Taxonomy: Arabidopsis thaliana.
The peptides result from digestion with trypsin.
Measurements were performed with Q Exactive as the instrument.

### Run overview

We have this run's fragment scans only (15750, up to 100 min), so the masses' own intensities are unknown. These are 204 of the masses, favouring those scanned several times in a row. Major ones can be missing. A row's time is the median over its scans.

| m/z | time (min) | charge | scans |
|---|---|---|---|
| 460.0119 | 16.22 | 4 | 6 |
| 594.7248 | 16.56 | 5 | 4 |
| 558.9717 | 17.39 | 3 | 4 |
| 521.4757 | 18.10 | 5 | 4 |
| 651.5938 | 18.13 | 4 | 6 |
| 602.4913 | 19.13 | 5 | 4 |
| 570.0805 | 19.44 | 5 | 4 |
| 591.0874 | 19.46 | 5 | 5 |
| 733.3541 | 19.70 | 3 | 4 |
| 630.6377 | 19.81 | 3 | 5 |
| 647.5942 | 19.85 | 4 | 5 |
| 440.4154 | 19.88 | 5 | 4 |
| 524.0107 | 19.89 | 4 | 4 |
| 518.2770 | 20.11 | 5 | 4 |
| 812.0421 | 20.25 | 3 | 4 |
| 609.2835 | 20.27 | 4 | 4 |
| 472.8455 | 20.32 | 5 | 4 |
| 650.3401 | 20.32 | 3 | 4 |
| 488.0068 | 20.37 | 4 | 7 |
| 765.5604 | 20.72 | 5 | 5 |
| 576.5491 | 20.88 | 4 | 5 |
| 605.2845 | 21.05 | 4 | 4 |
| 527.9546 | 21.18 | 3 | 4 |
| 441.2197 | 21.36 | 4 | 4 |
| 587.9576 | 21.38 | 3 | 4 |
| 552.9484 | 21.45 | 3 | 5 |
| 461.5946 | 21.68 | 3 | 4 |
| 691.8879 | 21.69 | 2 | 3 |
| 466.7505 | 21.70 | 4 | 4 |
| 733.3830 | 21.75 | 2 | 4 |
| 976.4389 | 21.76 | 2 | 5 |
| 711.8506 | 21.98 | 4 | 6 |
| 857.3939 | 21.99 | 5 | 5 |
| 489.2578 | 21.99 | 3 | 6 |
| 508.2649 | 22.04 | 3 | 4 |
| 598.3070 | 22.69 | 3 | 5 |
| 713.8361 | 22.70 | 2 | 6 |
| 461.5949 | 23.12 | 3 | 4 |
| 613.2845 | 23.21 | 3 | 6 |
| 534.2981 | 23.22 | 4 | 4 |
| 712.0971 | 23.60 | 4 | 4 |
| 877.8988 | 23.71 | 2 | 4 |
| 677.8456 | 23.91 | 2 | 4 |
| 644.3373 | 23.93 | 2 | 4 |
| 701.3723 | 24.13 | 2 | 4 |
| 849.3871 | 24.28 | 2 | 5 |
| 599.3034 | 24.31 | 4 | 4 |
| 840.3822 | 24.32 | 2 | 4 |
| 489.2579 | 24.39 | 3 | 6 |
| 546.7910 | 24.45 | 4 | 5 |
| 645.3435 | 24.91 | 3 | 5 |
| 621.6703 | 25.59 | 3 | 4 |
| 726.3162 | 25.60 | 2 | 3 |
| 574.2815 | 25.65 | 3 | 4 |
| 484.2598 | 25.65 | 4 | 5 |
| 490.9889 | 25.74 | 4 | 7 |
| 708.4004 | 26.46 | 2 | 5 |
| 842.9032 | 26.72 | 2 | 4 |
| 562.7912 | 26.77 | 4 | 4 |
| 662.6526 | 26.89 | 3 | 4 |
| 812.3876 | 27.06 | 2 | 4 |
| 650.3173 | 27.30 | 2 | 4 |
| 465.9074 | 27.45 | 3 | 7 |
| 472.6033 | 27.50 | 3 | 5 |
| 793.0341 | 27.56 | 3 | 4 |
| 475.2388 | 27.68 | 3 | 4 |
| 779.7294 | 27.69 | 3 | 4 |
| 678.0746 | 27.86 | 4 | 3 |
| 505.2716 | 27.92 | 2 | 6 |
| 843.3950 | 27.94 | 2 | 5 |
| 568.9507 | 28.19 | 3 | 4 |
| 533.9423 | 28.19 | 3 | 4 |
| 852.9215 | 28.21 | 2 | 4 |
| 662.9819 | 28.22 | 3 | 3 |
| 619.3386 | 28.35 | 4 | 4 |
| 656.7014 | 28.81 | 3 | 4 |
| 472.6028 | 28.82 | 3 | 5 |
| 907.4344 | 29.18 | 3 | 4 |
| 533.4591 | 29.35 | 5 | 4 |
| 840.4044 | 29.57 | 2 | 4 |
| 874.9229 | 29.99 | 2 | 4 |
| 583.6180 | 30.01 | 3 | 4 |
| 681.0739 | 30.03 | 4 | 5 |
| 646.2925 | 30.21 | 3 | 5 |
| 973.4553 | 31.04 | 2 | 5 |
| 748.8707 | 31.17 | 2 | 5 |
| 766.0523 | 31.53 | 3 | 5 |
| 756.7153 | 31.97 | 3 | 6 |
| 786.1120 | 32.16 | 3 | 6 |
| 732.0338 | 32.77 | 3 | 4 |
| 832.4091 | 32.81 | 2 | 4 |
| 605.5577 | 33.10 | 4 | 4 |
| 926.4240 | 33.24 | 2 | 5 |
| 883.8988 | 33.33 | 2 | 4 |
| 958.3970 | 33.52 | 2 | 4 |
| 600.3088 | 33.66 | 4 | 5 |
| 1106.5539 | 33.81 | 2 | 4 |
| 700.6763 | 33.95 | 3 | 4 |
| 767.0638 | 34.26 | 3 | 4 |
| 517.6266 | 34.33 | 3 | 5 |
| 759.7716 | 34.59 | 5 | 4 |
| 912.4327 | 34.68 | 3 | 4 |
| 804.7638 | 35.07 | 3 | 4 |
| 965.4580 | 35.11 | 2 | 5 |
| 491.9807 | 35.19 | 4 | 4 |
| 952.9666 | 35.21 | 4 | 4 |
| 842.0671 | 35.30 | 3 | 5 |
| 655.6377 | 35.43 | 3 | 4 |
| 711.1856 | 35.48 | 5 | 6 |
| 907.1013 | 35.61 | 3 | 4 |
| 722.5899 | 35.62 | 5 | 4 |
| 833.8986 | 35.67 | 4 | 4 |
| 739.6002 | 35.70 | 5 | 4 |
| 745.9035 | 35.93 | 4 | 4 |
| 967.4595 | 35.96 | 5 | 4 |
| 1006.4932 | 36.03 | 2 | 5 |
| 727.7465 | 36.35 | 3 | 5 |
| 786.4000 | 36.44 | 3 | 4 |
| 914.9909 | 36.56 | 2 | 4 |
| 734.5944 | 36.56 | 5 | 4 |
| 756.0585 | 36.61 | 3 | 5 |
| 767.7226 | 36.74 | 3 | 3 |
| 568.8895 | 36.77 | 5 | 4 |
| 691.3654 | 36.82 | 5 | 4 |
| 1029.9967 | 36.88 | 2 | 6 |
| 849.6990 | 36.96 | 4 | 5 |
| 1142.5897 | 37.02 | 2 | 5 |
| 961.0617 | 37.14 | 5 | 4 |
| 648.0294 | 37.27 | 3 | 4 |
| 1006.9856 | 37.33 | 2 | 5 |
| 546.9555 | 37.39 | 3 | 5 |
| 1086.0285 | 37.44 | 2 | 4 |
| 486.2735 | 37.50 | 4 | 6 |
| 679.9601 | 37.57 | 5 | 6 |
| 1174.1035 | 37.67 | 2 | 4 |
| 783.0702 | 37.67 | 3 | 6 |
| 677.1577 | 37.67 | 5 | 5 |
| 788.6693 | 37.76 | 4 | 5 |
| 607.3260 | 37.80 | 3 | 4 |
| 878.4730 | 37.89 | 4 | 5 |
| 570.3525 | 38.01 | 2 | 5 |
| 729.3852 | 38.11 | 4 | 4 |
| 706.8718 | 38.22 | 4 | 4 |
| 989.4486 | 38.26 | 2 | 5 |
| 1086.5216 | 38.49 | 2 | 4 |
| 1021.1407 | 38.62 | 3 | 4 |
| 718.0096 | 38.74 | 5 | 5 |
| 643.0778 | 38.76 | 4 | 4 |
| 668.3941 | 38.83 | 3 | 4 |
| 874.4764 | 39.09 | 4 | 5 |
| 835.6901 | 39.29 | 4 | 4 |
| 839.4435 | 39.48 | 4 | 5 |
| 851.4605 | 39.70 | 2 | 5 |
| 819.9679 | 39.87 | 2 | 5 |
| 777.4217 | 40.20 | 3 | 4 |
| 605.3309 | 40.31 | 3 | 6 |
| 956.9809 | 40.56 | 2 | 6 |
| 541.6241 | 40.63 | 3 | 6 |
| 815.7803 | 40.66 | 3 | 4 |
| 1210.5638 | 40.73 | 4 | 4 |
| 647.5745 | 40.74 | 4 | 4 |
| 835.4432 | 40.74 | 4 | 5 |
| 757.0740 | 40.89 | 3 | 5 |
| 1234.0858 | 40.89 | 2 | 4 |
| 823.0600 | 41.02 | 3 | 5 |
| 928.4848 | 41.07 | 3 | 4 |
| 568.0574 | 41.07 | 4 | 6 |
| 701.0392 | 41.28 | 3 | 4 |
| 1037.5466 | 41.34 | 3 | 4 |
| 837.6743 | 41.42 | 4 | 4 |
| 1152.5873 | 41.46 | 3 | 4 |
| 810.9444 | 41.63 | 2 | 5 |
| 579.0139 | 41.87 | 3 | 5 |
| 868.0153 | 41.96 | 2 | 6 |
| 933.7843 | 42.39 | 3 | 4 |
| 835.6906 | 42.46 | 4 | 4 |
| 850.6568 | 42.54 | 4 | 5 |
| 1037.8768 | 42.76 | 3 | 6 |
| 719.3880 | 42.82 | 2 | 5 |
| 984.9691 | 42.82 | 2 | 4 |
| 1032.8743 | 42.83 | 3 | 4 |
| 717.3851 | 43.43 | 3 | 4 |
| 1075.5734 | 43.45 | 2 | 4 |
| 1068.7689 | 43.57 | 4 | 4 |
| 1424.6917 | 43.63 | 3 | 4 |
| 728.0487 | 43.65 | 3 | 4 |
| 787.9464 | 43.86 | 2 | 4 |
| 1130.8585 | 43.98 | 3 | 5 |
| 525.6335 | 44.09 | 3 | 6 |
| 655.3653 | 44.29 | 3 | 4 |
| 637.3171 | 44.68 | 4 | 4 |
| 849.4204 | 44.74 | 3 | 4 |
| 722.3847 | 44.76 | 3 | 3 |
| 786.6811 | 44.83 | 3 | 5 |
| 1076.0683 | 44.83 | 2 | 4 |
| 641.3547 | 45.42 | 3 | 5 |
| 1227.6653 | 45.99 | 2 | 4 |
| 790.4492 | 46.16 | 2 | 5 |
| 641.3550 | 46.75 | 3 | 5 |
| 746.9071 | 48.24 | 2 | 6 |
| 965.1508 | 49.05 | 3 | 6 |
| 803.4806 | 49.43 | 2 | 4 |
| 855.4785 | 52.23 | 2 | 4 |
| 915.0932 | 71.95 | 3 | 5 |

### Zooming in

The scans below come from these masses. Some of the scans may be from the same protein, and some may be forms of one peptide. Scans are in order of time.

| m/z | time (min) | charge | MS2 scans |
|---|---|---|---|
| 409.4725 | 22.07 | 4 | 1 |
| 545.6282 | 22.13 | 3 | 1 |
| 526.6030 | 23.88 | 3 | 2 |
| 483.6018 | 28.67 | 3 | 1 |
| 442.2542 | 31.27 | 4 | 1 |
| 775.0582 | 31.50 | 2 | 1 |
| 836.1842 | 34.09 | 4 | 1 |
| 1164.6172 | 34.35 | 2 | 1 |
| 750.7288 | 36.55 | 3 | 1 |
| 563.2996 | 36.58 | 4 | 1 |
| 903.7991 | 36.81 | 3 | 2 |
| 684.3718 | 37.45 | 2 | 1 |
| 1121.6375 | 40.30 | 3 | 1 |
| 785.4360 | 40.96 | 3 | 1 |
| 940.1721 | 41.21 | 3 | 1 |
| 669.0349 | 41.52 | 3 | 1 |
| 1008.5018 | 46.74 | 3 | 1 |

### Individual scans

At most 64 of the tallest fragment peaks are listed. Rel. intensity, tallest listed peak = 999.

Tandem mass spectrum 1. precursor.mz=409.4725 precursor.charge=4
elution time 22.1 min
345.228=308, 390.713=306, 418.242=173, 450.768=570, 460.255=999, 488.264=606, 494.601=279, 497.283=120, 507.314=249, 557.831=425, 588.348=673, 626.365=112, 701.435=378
Peak labels: 460.26 [y4] | 588.35 [y5] | 450.77 [y8(2+)] | 557.83 [y10(2+)] | 701.44 [y6] | 345.23 [y3] | 507.31 [y9(2+)] | 626.37 [y11(2+)]
Putative peptide: GPNDHTIAQIKDAVR
Confidence: 99%
From: T-complex protein 1 subunit zeta 1 (CCT6A, Q9M888) (or a close relative)

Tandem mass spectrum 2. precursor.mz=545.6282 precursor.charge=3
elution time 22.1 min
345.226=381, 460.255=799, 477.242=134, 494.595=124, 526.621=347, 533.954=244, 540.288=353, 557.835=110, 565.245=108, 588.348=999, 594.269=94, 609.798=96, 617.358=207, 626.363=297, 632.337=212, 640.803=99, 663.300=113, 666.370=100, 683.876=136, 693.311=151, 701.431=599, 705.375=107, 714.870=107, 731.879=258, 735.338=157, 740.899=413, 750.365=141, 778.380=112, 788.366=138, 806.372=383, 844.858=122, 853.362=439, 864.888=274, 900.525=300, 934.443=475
The same neutral mass as scan 1, in a different charge state and at about the same time. The peaks in common include scan 1's y3, y4, y5, y6, y10(2+) and y11(2+).
Peak labels: 588.35 [y5] | 460.26 [y4] | 701.43 [y6] | 934.44 [b9] | 740.90 [y13(2+)] | 806.37 [b8] | 345.23 [y3] | 526.62 [y14(3+)] | 900.53 [y8] | 626.36 [y11(2+)] | 617.36 [y11-H2O(2+)] | 735.34 [b7] | 788.37 [b8-H2O] | 683.88 [y12(2+)] | 557.84 [y10(2+)]
Putative peptide: GPNDHTIAQIKDAVR
Confidence: 99%
From: T-complex protein 1 subunit zeta 1 (CCT6A, Q9M888) (or a close relative)

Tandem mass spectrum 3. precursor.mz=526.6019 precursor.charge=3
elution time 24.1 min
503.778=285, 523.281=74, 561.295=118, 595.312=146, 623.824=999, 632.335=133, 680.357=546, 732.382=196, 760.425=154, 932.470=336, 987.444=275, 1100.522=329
Peak labels: 623.82 [y13(2+)] | 680.36 [y14(2+)] | 932.47 [y9] | 760.43 [y7] | 595.31 [y12(2+)] | 632.34 [y6] | 561.30 [y5] | 523.28 [y10(2+)]
Putative peptide: SMIGGSLGDKAGEDLK
Confidence: 99%
From: 26S proteasome non-ATPase regulatory subunit 12 homolog A (RPN5A, Q9FIB6)

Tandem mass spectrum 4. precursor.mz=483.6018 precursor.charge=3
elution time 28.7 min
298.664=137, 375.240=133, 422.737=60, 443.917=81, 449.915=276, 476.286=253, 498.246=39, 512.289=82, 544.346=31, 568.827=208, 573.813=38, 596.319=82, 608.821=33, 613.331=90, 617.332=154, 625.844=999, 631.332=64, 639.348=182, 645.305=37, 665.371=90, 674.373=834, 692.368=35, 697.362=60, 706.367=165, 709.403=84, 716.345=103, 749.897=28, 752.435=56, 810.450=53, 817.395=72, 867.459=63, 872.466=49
Peak labels: 625.84 [y10(2+)] | 674.37 [y11(2+)] | 476.29 [y4] | 568.83 [y9(2+)] | 639.35 [y5] | 617.33 [y10-NH3(2+)] | 375.24 [y3] | 665.37 [y11-H2O(2+)] | 709.40 [PNIRDI internal] | 512.29 [y8(2+)] | 596.32 [PNIRD internal] | 867.46 [y7] | 697.36 [b6] | 752.44 [y6] | 810.45 [b7]
Putative peptide: TPNIRDIYTLSR
Confidence: 70%
Competing matches: TPNIRDLYTLSR [25%]
These differ only by I and L, which have the same mass.
From: Calcium-dependent protein kinase 5 (CPK5, Q38871) (or a close relative)

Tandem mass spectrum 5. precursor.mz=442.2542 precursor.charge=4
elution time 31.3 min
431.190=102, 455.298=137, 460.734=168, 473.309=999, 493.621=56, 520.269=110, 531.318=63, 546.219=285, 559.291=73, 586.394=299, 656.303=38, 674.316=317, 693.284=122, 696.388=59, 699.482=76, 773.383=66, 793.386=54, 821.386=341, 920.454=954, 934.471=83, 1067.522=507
Peak labels: 473.31 [y4] | 920.45 [b8] | 1067.52 [b9] | 586.39 [y5] | 546.22 [PAFDD internal] | 460.73 [b8(2+)] | 455.30 [y4-H2O] | 699.48 [y6] | 696.39 [y12(2+)]
Putative peptide: FVKPAFDDFILPTKK
Confidence: 90%
From: Uridine kinase-like protein 4 (UKL4, O65583)

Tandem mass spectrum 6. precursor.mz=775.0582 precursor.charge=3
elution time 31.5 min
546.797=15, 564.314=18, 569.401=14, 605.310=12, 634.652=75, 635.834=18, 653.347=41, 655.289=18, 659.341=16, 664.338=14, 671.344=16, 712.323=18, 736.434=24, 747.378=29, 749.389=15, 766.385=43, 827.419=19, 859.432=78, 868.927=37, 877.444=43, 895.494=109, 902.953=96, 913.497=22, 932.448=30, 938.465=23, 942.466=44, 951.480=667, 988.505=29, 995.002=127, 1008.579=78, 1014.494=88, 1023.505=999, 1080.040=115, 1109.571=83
Peak labels: 1023.51 [y19(2+)] | 951.48 [y17(2+)] | 995.00 [y18(2+)] | 1080.04 [y20(2+)] | 902.95 [y16(2+)] | 1014.49 [y19-H2O(2+)] | 859.43 [y15(2+)] | 942.47 [y17-H2O(2+)] | 747.38 [y6] | 988.51 [y8]
Putative peptide: YLGSPSSNSLRGDQLSAEVWR as its M+1 isotope
Confidence: 90%
From: Lycopene beta cyclase, chloroplastic (LCY1, Q38933)

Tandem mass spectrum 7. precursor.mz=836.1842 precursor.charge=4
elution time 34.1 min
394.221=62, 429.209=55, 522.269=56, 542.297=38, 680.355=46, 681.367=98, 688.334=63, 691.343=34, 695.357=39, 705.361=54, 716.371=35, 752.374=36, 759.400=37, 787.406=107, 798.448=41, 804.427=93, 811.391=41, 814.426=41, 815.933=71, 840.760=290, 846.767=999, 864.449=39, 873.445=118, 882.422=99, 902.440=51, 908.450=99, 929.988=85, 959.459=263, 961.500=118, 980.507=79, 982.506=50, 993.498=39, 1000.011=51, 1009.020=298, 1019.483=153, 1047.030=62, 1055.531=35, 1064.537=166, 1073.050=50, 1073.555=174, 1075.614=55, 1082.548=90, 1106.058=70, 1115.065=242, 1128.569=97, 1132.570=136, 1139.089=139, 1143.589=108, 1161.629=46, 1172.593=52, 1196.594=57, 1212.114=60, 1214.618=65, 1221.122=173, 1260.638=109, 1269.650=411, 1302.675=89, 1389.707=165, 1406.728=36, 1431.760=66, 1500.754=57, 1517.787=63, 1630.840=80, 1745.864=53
Peak labels: 846.77 [y23(3+)] | 1269.65 [y23(2+)] | 1009.02 [y18(2+)] | 1221.12 [y22(2+)] | 1064.54 [y19-NH3(2+)] | 1389.71 [y12] | 1019.48 [y8] | 1132.57 [y9] | 873.45 [y15(2+)] | 1260.64 [y23-H2O(2+)] | 787.41 [b8-NH3] | 882.42 [y7] | 1128.57 [y20-NH3(2+)] | 804.43 [b8] | 1302.68 [y11] | 929.99 [y16(2+)] | 1630.84 [y14] | 980.51 [y17(2+)] | 815.93 [y14(2+)] | 1517.79 [y13] | 688.33 [b7-NH3] | 1212.11 [y22-H2O(2+)] | 1500.75 [y13-NH3] | 522.27 [PPAQQ internal] | 429.21 [b5] | 705.36 [b7] | 1745.86 [y15] | 1172.59 [y21(2+)] | 1000.01 [y18-H2O(2+)] | 1073.05 [y19(2+)] | 814.43 [y22(3+)] | 811.39 [y6] | 864.45 [y15-H2O(2+)] | 695.36 [y12(2+)] | 542.30 [b6]
Putative peptide: TAANAIYVPPAQQGTIDLQSGILHAEEKDYK
Confidence: 99%
From: 26S proteasome non-ATPase regulatory subunit 11 homolog (RPN6, Q9LP45)
Apparently also in the isolation window: RVQLAETYLSQAALGDANADAIGR (3+), giving 716.37 [y7] | 798.45 [b7] | 902.44 [y9] | 959.46 [y10] | 1161.63 [b10] | 1214.62 [y13] | 1431.76 [b13]

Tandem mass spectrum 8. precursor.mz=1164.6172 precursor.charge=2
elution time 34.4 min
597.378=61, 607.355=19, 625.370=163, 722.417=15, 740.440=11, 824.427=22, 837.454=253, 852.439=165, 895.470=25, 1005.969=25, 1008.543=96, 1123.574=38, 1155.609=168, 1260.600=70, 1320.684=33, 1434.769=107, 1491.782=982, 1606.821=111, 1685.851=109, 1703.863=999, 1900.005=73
Peak labels: 1703.86 [y16] | 1491.78 [y14] | 837.45 [b9] | 1155.61 [parent-H2O(2+)] | 852.44 [y16(2+)] | 625.37 [b7] | 1606.82 [y15] | 1685.85 [y16-H2O] | 1434.77 [y13] | 1008.54 [y9] | 1900.01 [y18] | 597.38 [a7] | 1123.57 [y10] | 1320.68 [b14] | 895.47 [y8] | 824.43 [y7] | 607.36 [b7-H2O] | 722.42 [b8]
Putative peptide: KGVSGPVPN[+0.9840]GPTLDIASSLYQAR
Confidence: 90%
From: At4g22010 (SKS4, O65449)

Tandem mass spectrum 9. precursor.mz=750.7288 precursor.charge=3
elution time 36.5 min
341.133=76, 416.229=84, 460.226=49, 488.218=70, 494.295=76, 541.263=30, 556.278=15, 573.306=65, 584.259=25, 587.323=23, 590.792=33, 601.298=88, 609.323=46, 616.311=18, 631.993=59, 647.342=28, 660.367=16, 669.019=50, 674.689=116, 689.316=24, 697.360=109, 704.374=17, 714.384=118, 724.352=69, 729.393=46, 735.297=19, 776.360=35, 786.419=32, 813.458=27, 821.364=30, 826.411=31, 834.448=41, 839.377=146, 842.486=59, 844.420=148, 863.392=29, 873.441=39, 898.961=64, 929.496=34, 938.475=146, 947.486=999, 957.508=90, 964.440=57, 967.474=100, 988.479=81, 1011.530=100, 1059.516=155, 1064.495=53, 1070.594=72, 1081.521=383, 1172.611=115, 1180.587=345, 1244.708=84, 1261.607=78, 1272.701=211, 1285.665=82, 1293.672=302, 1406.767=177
Peak labels: 947.49 [y16(2+)] | 1081.52 [y9] | 1180.59 [y10] | 1293.67 [y11] | 1406.77 [y12] | 844.42 [b7] | 839.38 [y7] | 938.48 [y16-H2O(2+)] | 714.38 [PENFLL internal] | 674.69 [y17(3+)] | 697.36 [b6] | 1011.53 [y17(2+)] | 967.47 [y8] | 957.51 [b8] | 601.30 [PENFL internal] | 494.30 [y4] | 1070.59 [b9] | 488.22 [PENF internal] | 724.35 [y6] | 898.96 [y15(2+)] | 631.99 [y16(3+)] | 1064.50 [y9-NH3] | 609.32 [y5] | 834.45 [y14(2+)] | 590.79 [y10(2+)] | 826.41 [b7-H2O] | 541.26 [y9(2+)] | 821.36 [y7-H2O] | 647.34 [y11(2+)]
Putative peptide: DLKPENFLLVNKDDDFSLK
Confidence: 99%
From: Calcium-dependent protein kinase 5 (CPK5, Q38871) (or a close relative)

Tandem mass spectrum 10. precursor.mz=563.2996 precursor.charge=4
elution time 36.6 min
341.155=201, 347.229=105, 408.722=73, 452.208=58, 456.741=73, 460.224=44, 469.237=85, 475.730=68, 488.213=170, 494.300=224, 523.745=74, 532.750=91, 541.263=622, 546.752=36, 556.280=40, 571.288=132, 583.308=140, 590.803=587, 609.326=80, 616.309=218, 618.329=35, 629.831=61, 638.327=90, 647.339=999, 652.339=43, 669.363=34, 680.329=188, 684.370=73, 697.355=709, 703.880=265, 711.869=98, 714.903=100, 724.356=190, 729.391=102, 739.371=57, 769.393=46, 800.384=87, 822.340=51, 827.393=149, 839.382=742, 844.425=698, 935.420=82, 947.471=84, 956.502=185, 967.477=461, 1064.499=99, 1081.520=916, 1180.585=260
Same neutral mass as scan 9, at another charge and at about the same time. Recurring here: that scan's y7, y8, y9, y9(2+), y10, y10(2+), y11(2+) and y16(2+).
Peak labels: 647.34 [y11(2+)] | 1081.52 [y9] | 839.38 [y7] | 697.36 [b6] | 844.43 [b7] | 541.26 [y9(2+)] | 590.80 [y10(2+)] | 967.48 [y8] | 703.88 [y12(2+)] | 1180.59 [y10] | 494.30 [y4] | 724.36 [y6] | 680.33 [b6-NH3] | 488.21 [PENF internal] | 827.39 [b7-NH3] | 583.31 [b5] | 347.23 [y3] | 1064.50 [y9-NH3] | 532.75 [y9-NH3(2+)] | 638.33 [y11-H2O(2+)] | 947.47 [y16(2+)] | 609.33 [y5] | 475.73 [y8-NH3(2+)] | 822.34 [y7-NH3] | 669.36 [a6]
Putative peptide: DLKPENFLLVNKDDDFSLK
Confidence: 99%
From: Calcium-dependent protein kinase 5 (CPK5, Q38871) (or a close relative)

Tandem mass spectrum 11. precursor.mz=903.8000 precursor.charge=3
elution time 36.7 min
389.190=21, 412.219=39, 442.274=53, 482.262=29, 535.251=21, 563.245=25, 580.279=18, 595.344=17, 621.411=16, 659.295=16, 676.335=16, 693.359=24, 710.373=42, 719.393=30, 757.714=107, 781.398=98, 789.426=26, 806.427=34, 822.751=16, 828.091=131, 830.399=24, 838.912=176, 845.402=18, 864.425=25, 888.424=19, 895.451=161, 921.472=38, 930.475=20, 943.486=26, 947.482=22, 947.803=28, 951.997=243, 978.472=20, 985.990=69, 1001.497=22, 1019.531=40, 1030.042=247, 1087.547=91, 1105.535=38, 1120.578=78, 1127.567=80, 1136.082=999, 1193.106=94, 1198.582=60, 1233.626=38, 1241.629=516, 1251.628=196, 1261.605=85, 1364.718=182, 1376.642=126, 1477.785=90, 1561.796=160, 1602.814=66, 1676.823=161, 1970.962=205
Peak labels: 1136.08 [y22(2+)] | 1241.63 [y24(2+)] | 1030.04 [y20(2+)] | 952.00 [y18(2+)] | 838.91 [y16(2+)] | 1676.82 [y16] | 895.45 [y17(2+)] | 1561.80 [y15] | 828.09 [y24(3+)] | 781.40 [y15(2+)] | 1193.11 [y23(2+)] | 1087.55 [y21(2+)] | 1127.57 [y22-NH3(2+)] | 412.22 [y4-NH3] | 482.26 [PDGVL internal] | 943.49 [y18-NH3(2+)] | 830.40 [y16-NH3(2+)] | 595.34 [PDGVLI internal]
Putative peptide: NLPNPDGVLIN[+0.9840]GRGWGGNTFTVQPGK
Confidence: 90%
From: At4g22010 (SKS4, O65449)

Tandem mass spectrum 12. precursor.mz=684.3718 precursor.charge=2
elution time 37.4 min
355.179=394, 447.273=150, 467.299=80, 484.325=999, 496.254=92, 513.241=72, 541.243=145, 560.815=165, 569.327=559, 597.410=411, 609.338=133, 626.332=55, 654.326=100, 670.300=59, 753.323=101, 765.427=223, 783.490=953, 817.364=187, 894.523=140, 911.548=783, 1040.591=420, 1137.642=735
Peak labels: 484.33 [y4] | 783.49 [y6] | 911.55 [y7] | 1137.64 [y9] | 569.33 [y9(2+)] | 1040.59 [y8] | 597.41 [y5] | 560.82 [y9-NH3(2+)] | 541.24 [PEQW internal] | 894.52 [y7-NH3] | 753.32 [b6-H2O] | 654.33 [PEQWI internal] | 467.30 [y4-NH3]
Putative peptide: ETPEQWIPVLR
Confidence: 99%
From: 26S proteasome non-ATPase regulatory subunit 12 homolog A (RPN5A, Q9FIB6)

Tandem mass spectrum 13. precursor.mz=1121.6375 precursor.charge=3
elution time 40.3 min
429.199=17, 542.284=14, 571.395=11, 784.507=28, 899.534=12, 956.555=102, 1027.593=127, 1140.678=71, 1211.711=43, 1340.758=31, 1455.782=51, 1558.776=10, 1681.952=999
Peak labels: 1681.95 [b16]
Putative peptide: IPSPPGFPIIGNLHQLGELQHQSLWKLSKK
Confidence: 60%
Competing matches: something unlisted [40%]
From: Cytochrome P450 71B26 (CYP71B26, Q9LTL0), if the peptide is right

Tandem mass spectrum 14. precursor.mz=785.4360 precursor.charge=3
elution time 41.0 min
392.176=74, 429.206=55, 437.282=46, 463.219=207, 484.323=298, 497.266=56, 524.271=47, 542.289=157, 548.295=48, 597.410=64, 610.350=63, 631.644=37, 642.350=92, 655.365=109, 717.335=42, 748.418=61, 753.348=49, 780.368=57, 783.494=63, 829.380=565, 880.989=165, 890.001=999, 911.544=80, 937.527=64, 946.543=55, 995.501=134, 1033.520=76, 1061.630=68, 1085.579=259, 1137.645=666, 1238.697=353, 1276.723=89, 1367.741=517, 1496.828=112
Relative to scan 12, the neutral mass is about 986.56 Da heavier. Shared peaks include that scan's y4, y5, y6, y7 and y9.
Peak labels: 890.00 [y15(2+)] | 1137.65 [y9] | 1367.74 [y11] | 1238.70 [y10] | 484.32 [y4] | 1085.58 [y18(2+)] | 463.22 [b4] | 880.99 [y15-H2O(2+)] | 642.35 [PSVKET internal] | 911.54 [y7] | 597.41 [y5] | 937.53 [y16-H2O(2+)] | 783.49 [y6] | 748.42 [y12(2+)] | 946.54 [y16(2+)]
Putative peptide: AIYDIPSVKETPEQWIPVLR
Confidence: 99%
From: 26S proteasome non-ATPase regulatory subunit 12 homolog A (RPN5A, Q9FIB6)

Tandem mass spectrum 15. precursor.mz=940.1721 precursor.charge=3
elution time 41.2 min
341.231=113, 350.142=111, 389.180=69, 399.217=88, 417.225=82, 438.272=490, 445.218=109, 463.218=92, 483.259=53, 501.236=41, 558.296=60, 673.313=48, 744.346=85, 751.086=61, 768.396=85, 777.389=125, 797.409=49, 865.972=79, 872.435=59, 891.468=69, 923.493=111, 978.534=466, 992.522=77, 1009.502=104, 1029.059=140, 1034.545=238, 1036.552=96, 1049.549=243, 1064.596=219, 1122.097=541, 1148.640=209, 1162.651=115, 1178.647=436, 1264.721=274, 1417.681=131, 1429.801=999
Peak labels: 1429.80 [y15] | 1122.10 [y23(2+)] | 438.27 [y4] | 978.53 [y10] | 1178.65 [y24(2+)] | 1049.55 [y11] | 1064.60 [y22(2+)] | 1029.06 [y21(2+)] | 1162.65 [y12] | 350.14 [b3] | 463.22 [b4] | 768.40 [y8] | 744.35 [b7-H2O] | 558.30 [b5-H2O] | 673.31 [b6-H2O]
Putative peptide: EYGLIDAVIDDGKPGLIAPIGDGTPPPK
Confidence: 90%
From: ATP-dependent Clp protease proteolytic subunit 3, chloroplastic (CLPP3, Q9SXJ6)

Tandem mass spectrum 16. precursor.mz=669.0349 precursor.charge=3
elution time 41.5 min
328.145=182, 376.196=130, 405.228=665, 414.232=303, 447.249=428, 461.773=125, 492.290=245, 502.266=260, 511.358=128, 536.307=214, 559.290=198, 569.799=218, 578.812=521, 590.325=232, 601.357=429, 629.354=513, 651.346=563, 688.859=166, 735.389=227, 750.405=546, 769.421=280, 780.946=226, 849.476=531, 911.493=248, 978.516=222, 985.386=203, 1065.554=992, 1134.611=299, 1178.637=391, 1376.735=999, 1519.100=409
Peak labels: 1376.74 [y12] | 1065.55 [y9] | 405.23 [b8-H2O(2+)] | 651.35 [y5] | 750.41 [y6] | 849.48 [y7] | 578.81 [b11(2+)] | 629.35 [b6] | 601.36 [a6] | 1178.64 [y10] | 414.23 [b8(2+)] | 492.29 [b5] | 735.39 [b14(2+)] | 978.52 [y8] | 569.80 [b11-H2O(2+)] | 536.31 [y4] | 461.77 [b9-H2O(2+)]
Putative peptide: LAVHAHPTLSEVVDELFK
Confidence: 99%
From: Dihydrolipoyl dehydrogenase 2, chloroplastic (LPD2, F4JLP5)

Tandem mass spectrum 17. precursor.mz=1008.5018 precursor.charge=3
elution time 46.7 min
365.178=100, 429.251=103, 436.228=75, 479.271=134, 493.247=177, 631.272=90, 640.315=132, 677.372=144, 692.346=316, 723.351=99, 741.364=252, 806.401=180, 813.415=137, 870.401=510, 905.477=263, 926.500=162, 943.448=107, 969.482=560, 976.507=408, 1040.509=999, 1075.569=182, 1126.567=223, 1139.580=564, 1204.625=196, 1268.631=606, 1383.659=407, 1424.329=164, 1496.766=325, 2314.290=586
Peak labels: 1040.51 [y10] | 1139.58 [y11] | 969.48 [y9] | 870.40 [y8] | 1383.66 [b13] | 1496.77 [b14] | 692.35 [b13(2+)] | 905.48 [y9-CH4SO] | 741.36 [y7] | 1126.57 [b10] | 1204.63 [y12-CH4SO] | 493.25 [y5] | 926.50 [b8] | 813.42 [b7] | 640.32 [y6] | 429.25 [y5-CH4SO] | 723.35 [y7-H2O] | 436.23 [y4]
Putative peptide: IKEEQGQIAEAADLMQEVAVETFGAM[+15.9949]AK
Confidence: 99%
From: 26S proteasome non-ATPase regulatory subunit 12 homolog A (RPN5A, Q9FIB6)

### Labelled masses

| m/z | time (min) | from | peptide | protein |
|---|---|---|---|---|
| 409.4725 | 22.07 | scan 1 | GPNDHTIAQIKDAVR | CCT6A (or a close relative) |
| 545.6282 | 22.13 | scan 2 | GPNDHTIAQIKDAVR | CCT6A (or a close relative) |
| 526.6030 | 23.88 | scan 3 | SMIGGSLGDKAGEDLK | RPN5A |
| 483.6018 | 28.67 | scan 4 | TPNIRDIYTLSR (I or L uncertain) | CPK5 (or a close relative) |
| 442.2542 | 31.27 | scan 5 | FVKPAFDDFILPTKK | UKL4 |
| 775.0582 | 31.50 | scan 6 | YLGSPSSNSLRGDQLSAEVWR as its M+1 isotope | LCY1 |
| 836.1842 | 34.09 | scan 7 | TAANAIYVPPAQQGTIDLQSGILHAEEKDYK | RPN6 |
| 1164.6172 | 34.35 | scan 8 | KGVSGPVPN[+0.9840]GPTLDIASSLYQAR | SKS4 |
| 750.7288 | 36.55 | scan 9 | DLKPENFLLVNKDDDFSLK | CPK5 (or a close relative) |
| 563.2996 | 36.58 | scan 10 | DLKPENFLLVNKDDDFSLK | CPK5 (or a close relative) |
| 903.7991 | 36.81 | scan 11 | NLPNPDGVLIN[+0.9840]GRGWGGNTFTVQPGK | SKS4 |
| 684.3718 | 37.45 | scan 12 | ETPEQWIPVLR | RPN5A |
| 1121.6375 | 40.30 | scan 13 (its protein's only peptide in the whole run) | IPSPPGFPIIGNLHQLGELQHQSLWKLSKK (uncertain) | CYP71B26, if the peptide is right (rests on one peptide) |
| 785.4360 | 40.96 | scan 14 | AIYDIPSVKETPEQWIPVLR | RPN5A |
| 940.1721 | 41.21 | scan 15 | EYGLIDAVIDDGKPGLIAPIGDGTPPPK | CLPP3 |
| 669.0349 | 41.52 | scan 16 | LAVHAHPTLSEVVDELFK | LPD2 |
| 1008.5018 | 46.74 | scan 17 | IKEEQGQIAEAADLMQEVAVETFGAM[+15.9949]AK | RPN5A |

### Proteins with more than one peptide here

- Scans 3, 12, 14 and 17: 4 peptides of 26S proteasome non-ATPase regulatory subunit 12 homolog A (RPN5A, Q9FIB6). These scans cover residues 119-146, 239-258 and 323-338 of its 442 residues.
- Scans 4, 9 and 10: 2 peptides of Calcium-dependent protein kinase 5 (CPK5, Q38871). These scans cover residues 90-101 and 221-239 of its 556 residues. Each could also come from a close relative.
- Scans 8 and 11: 2 peptides of At4g22010 (SKS4, O65449). These scans cover residues 183-208 and 297-319 of its 541 residues.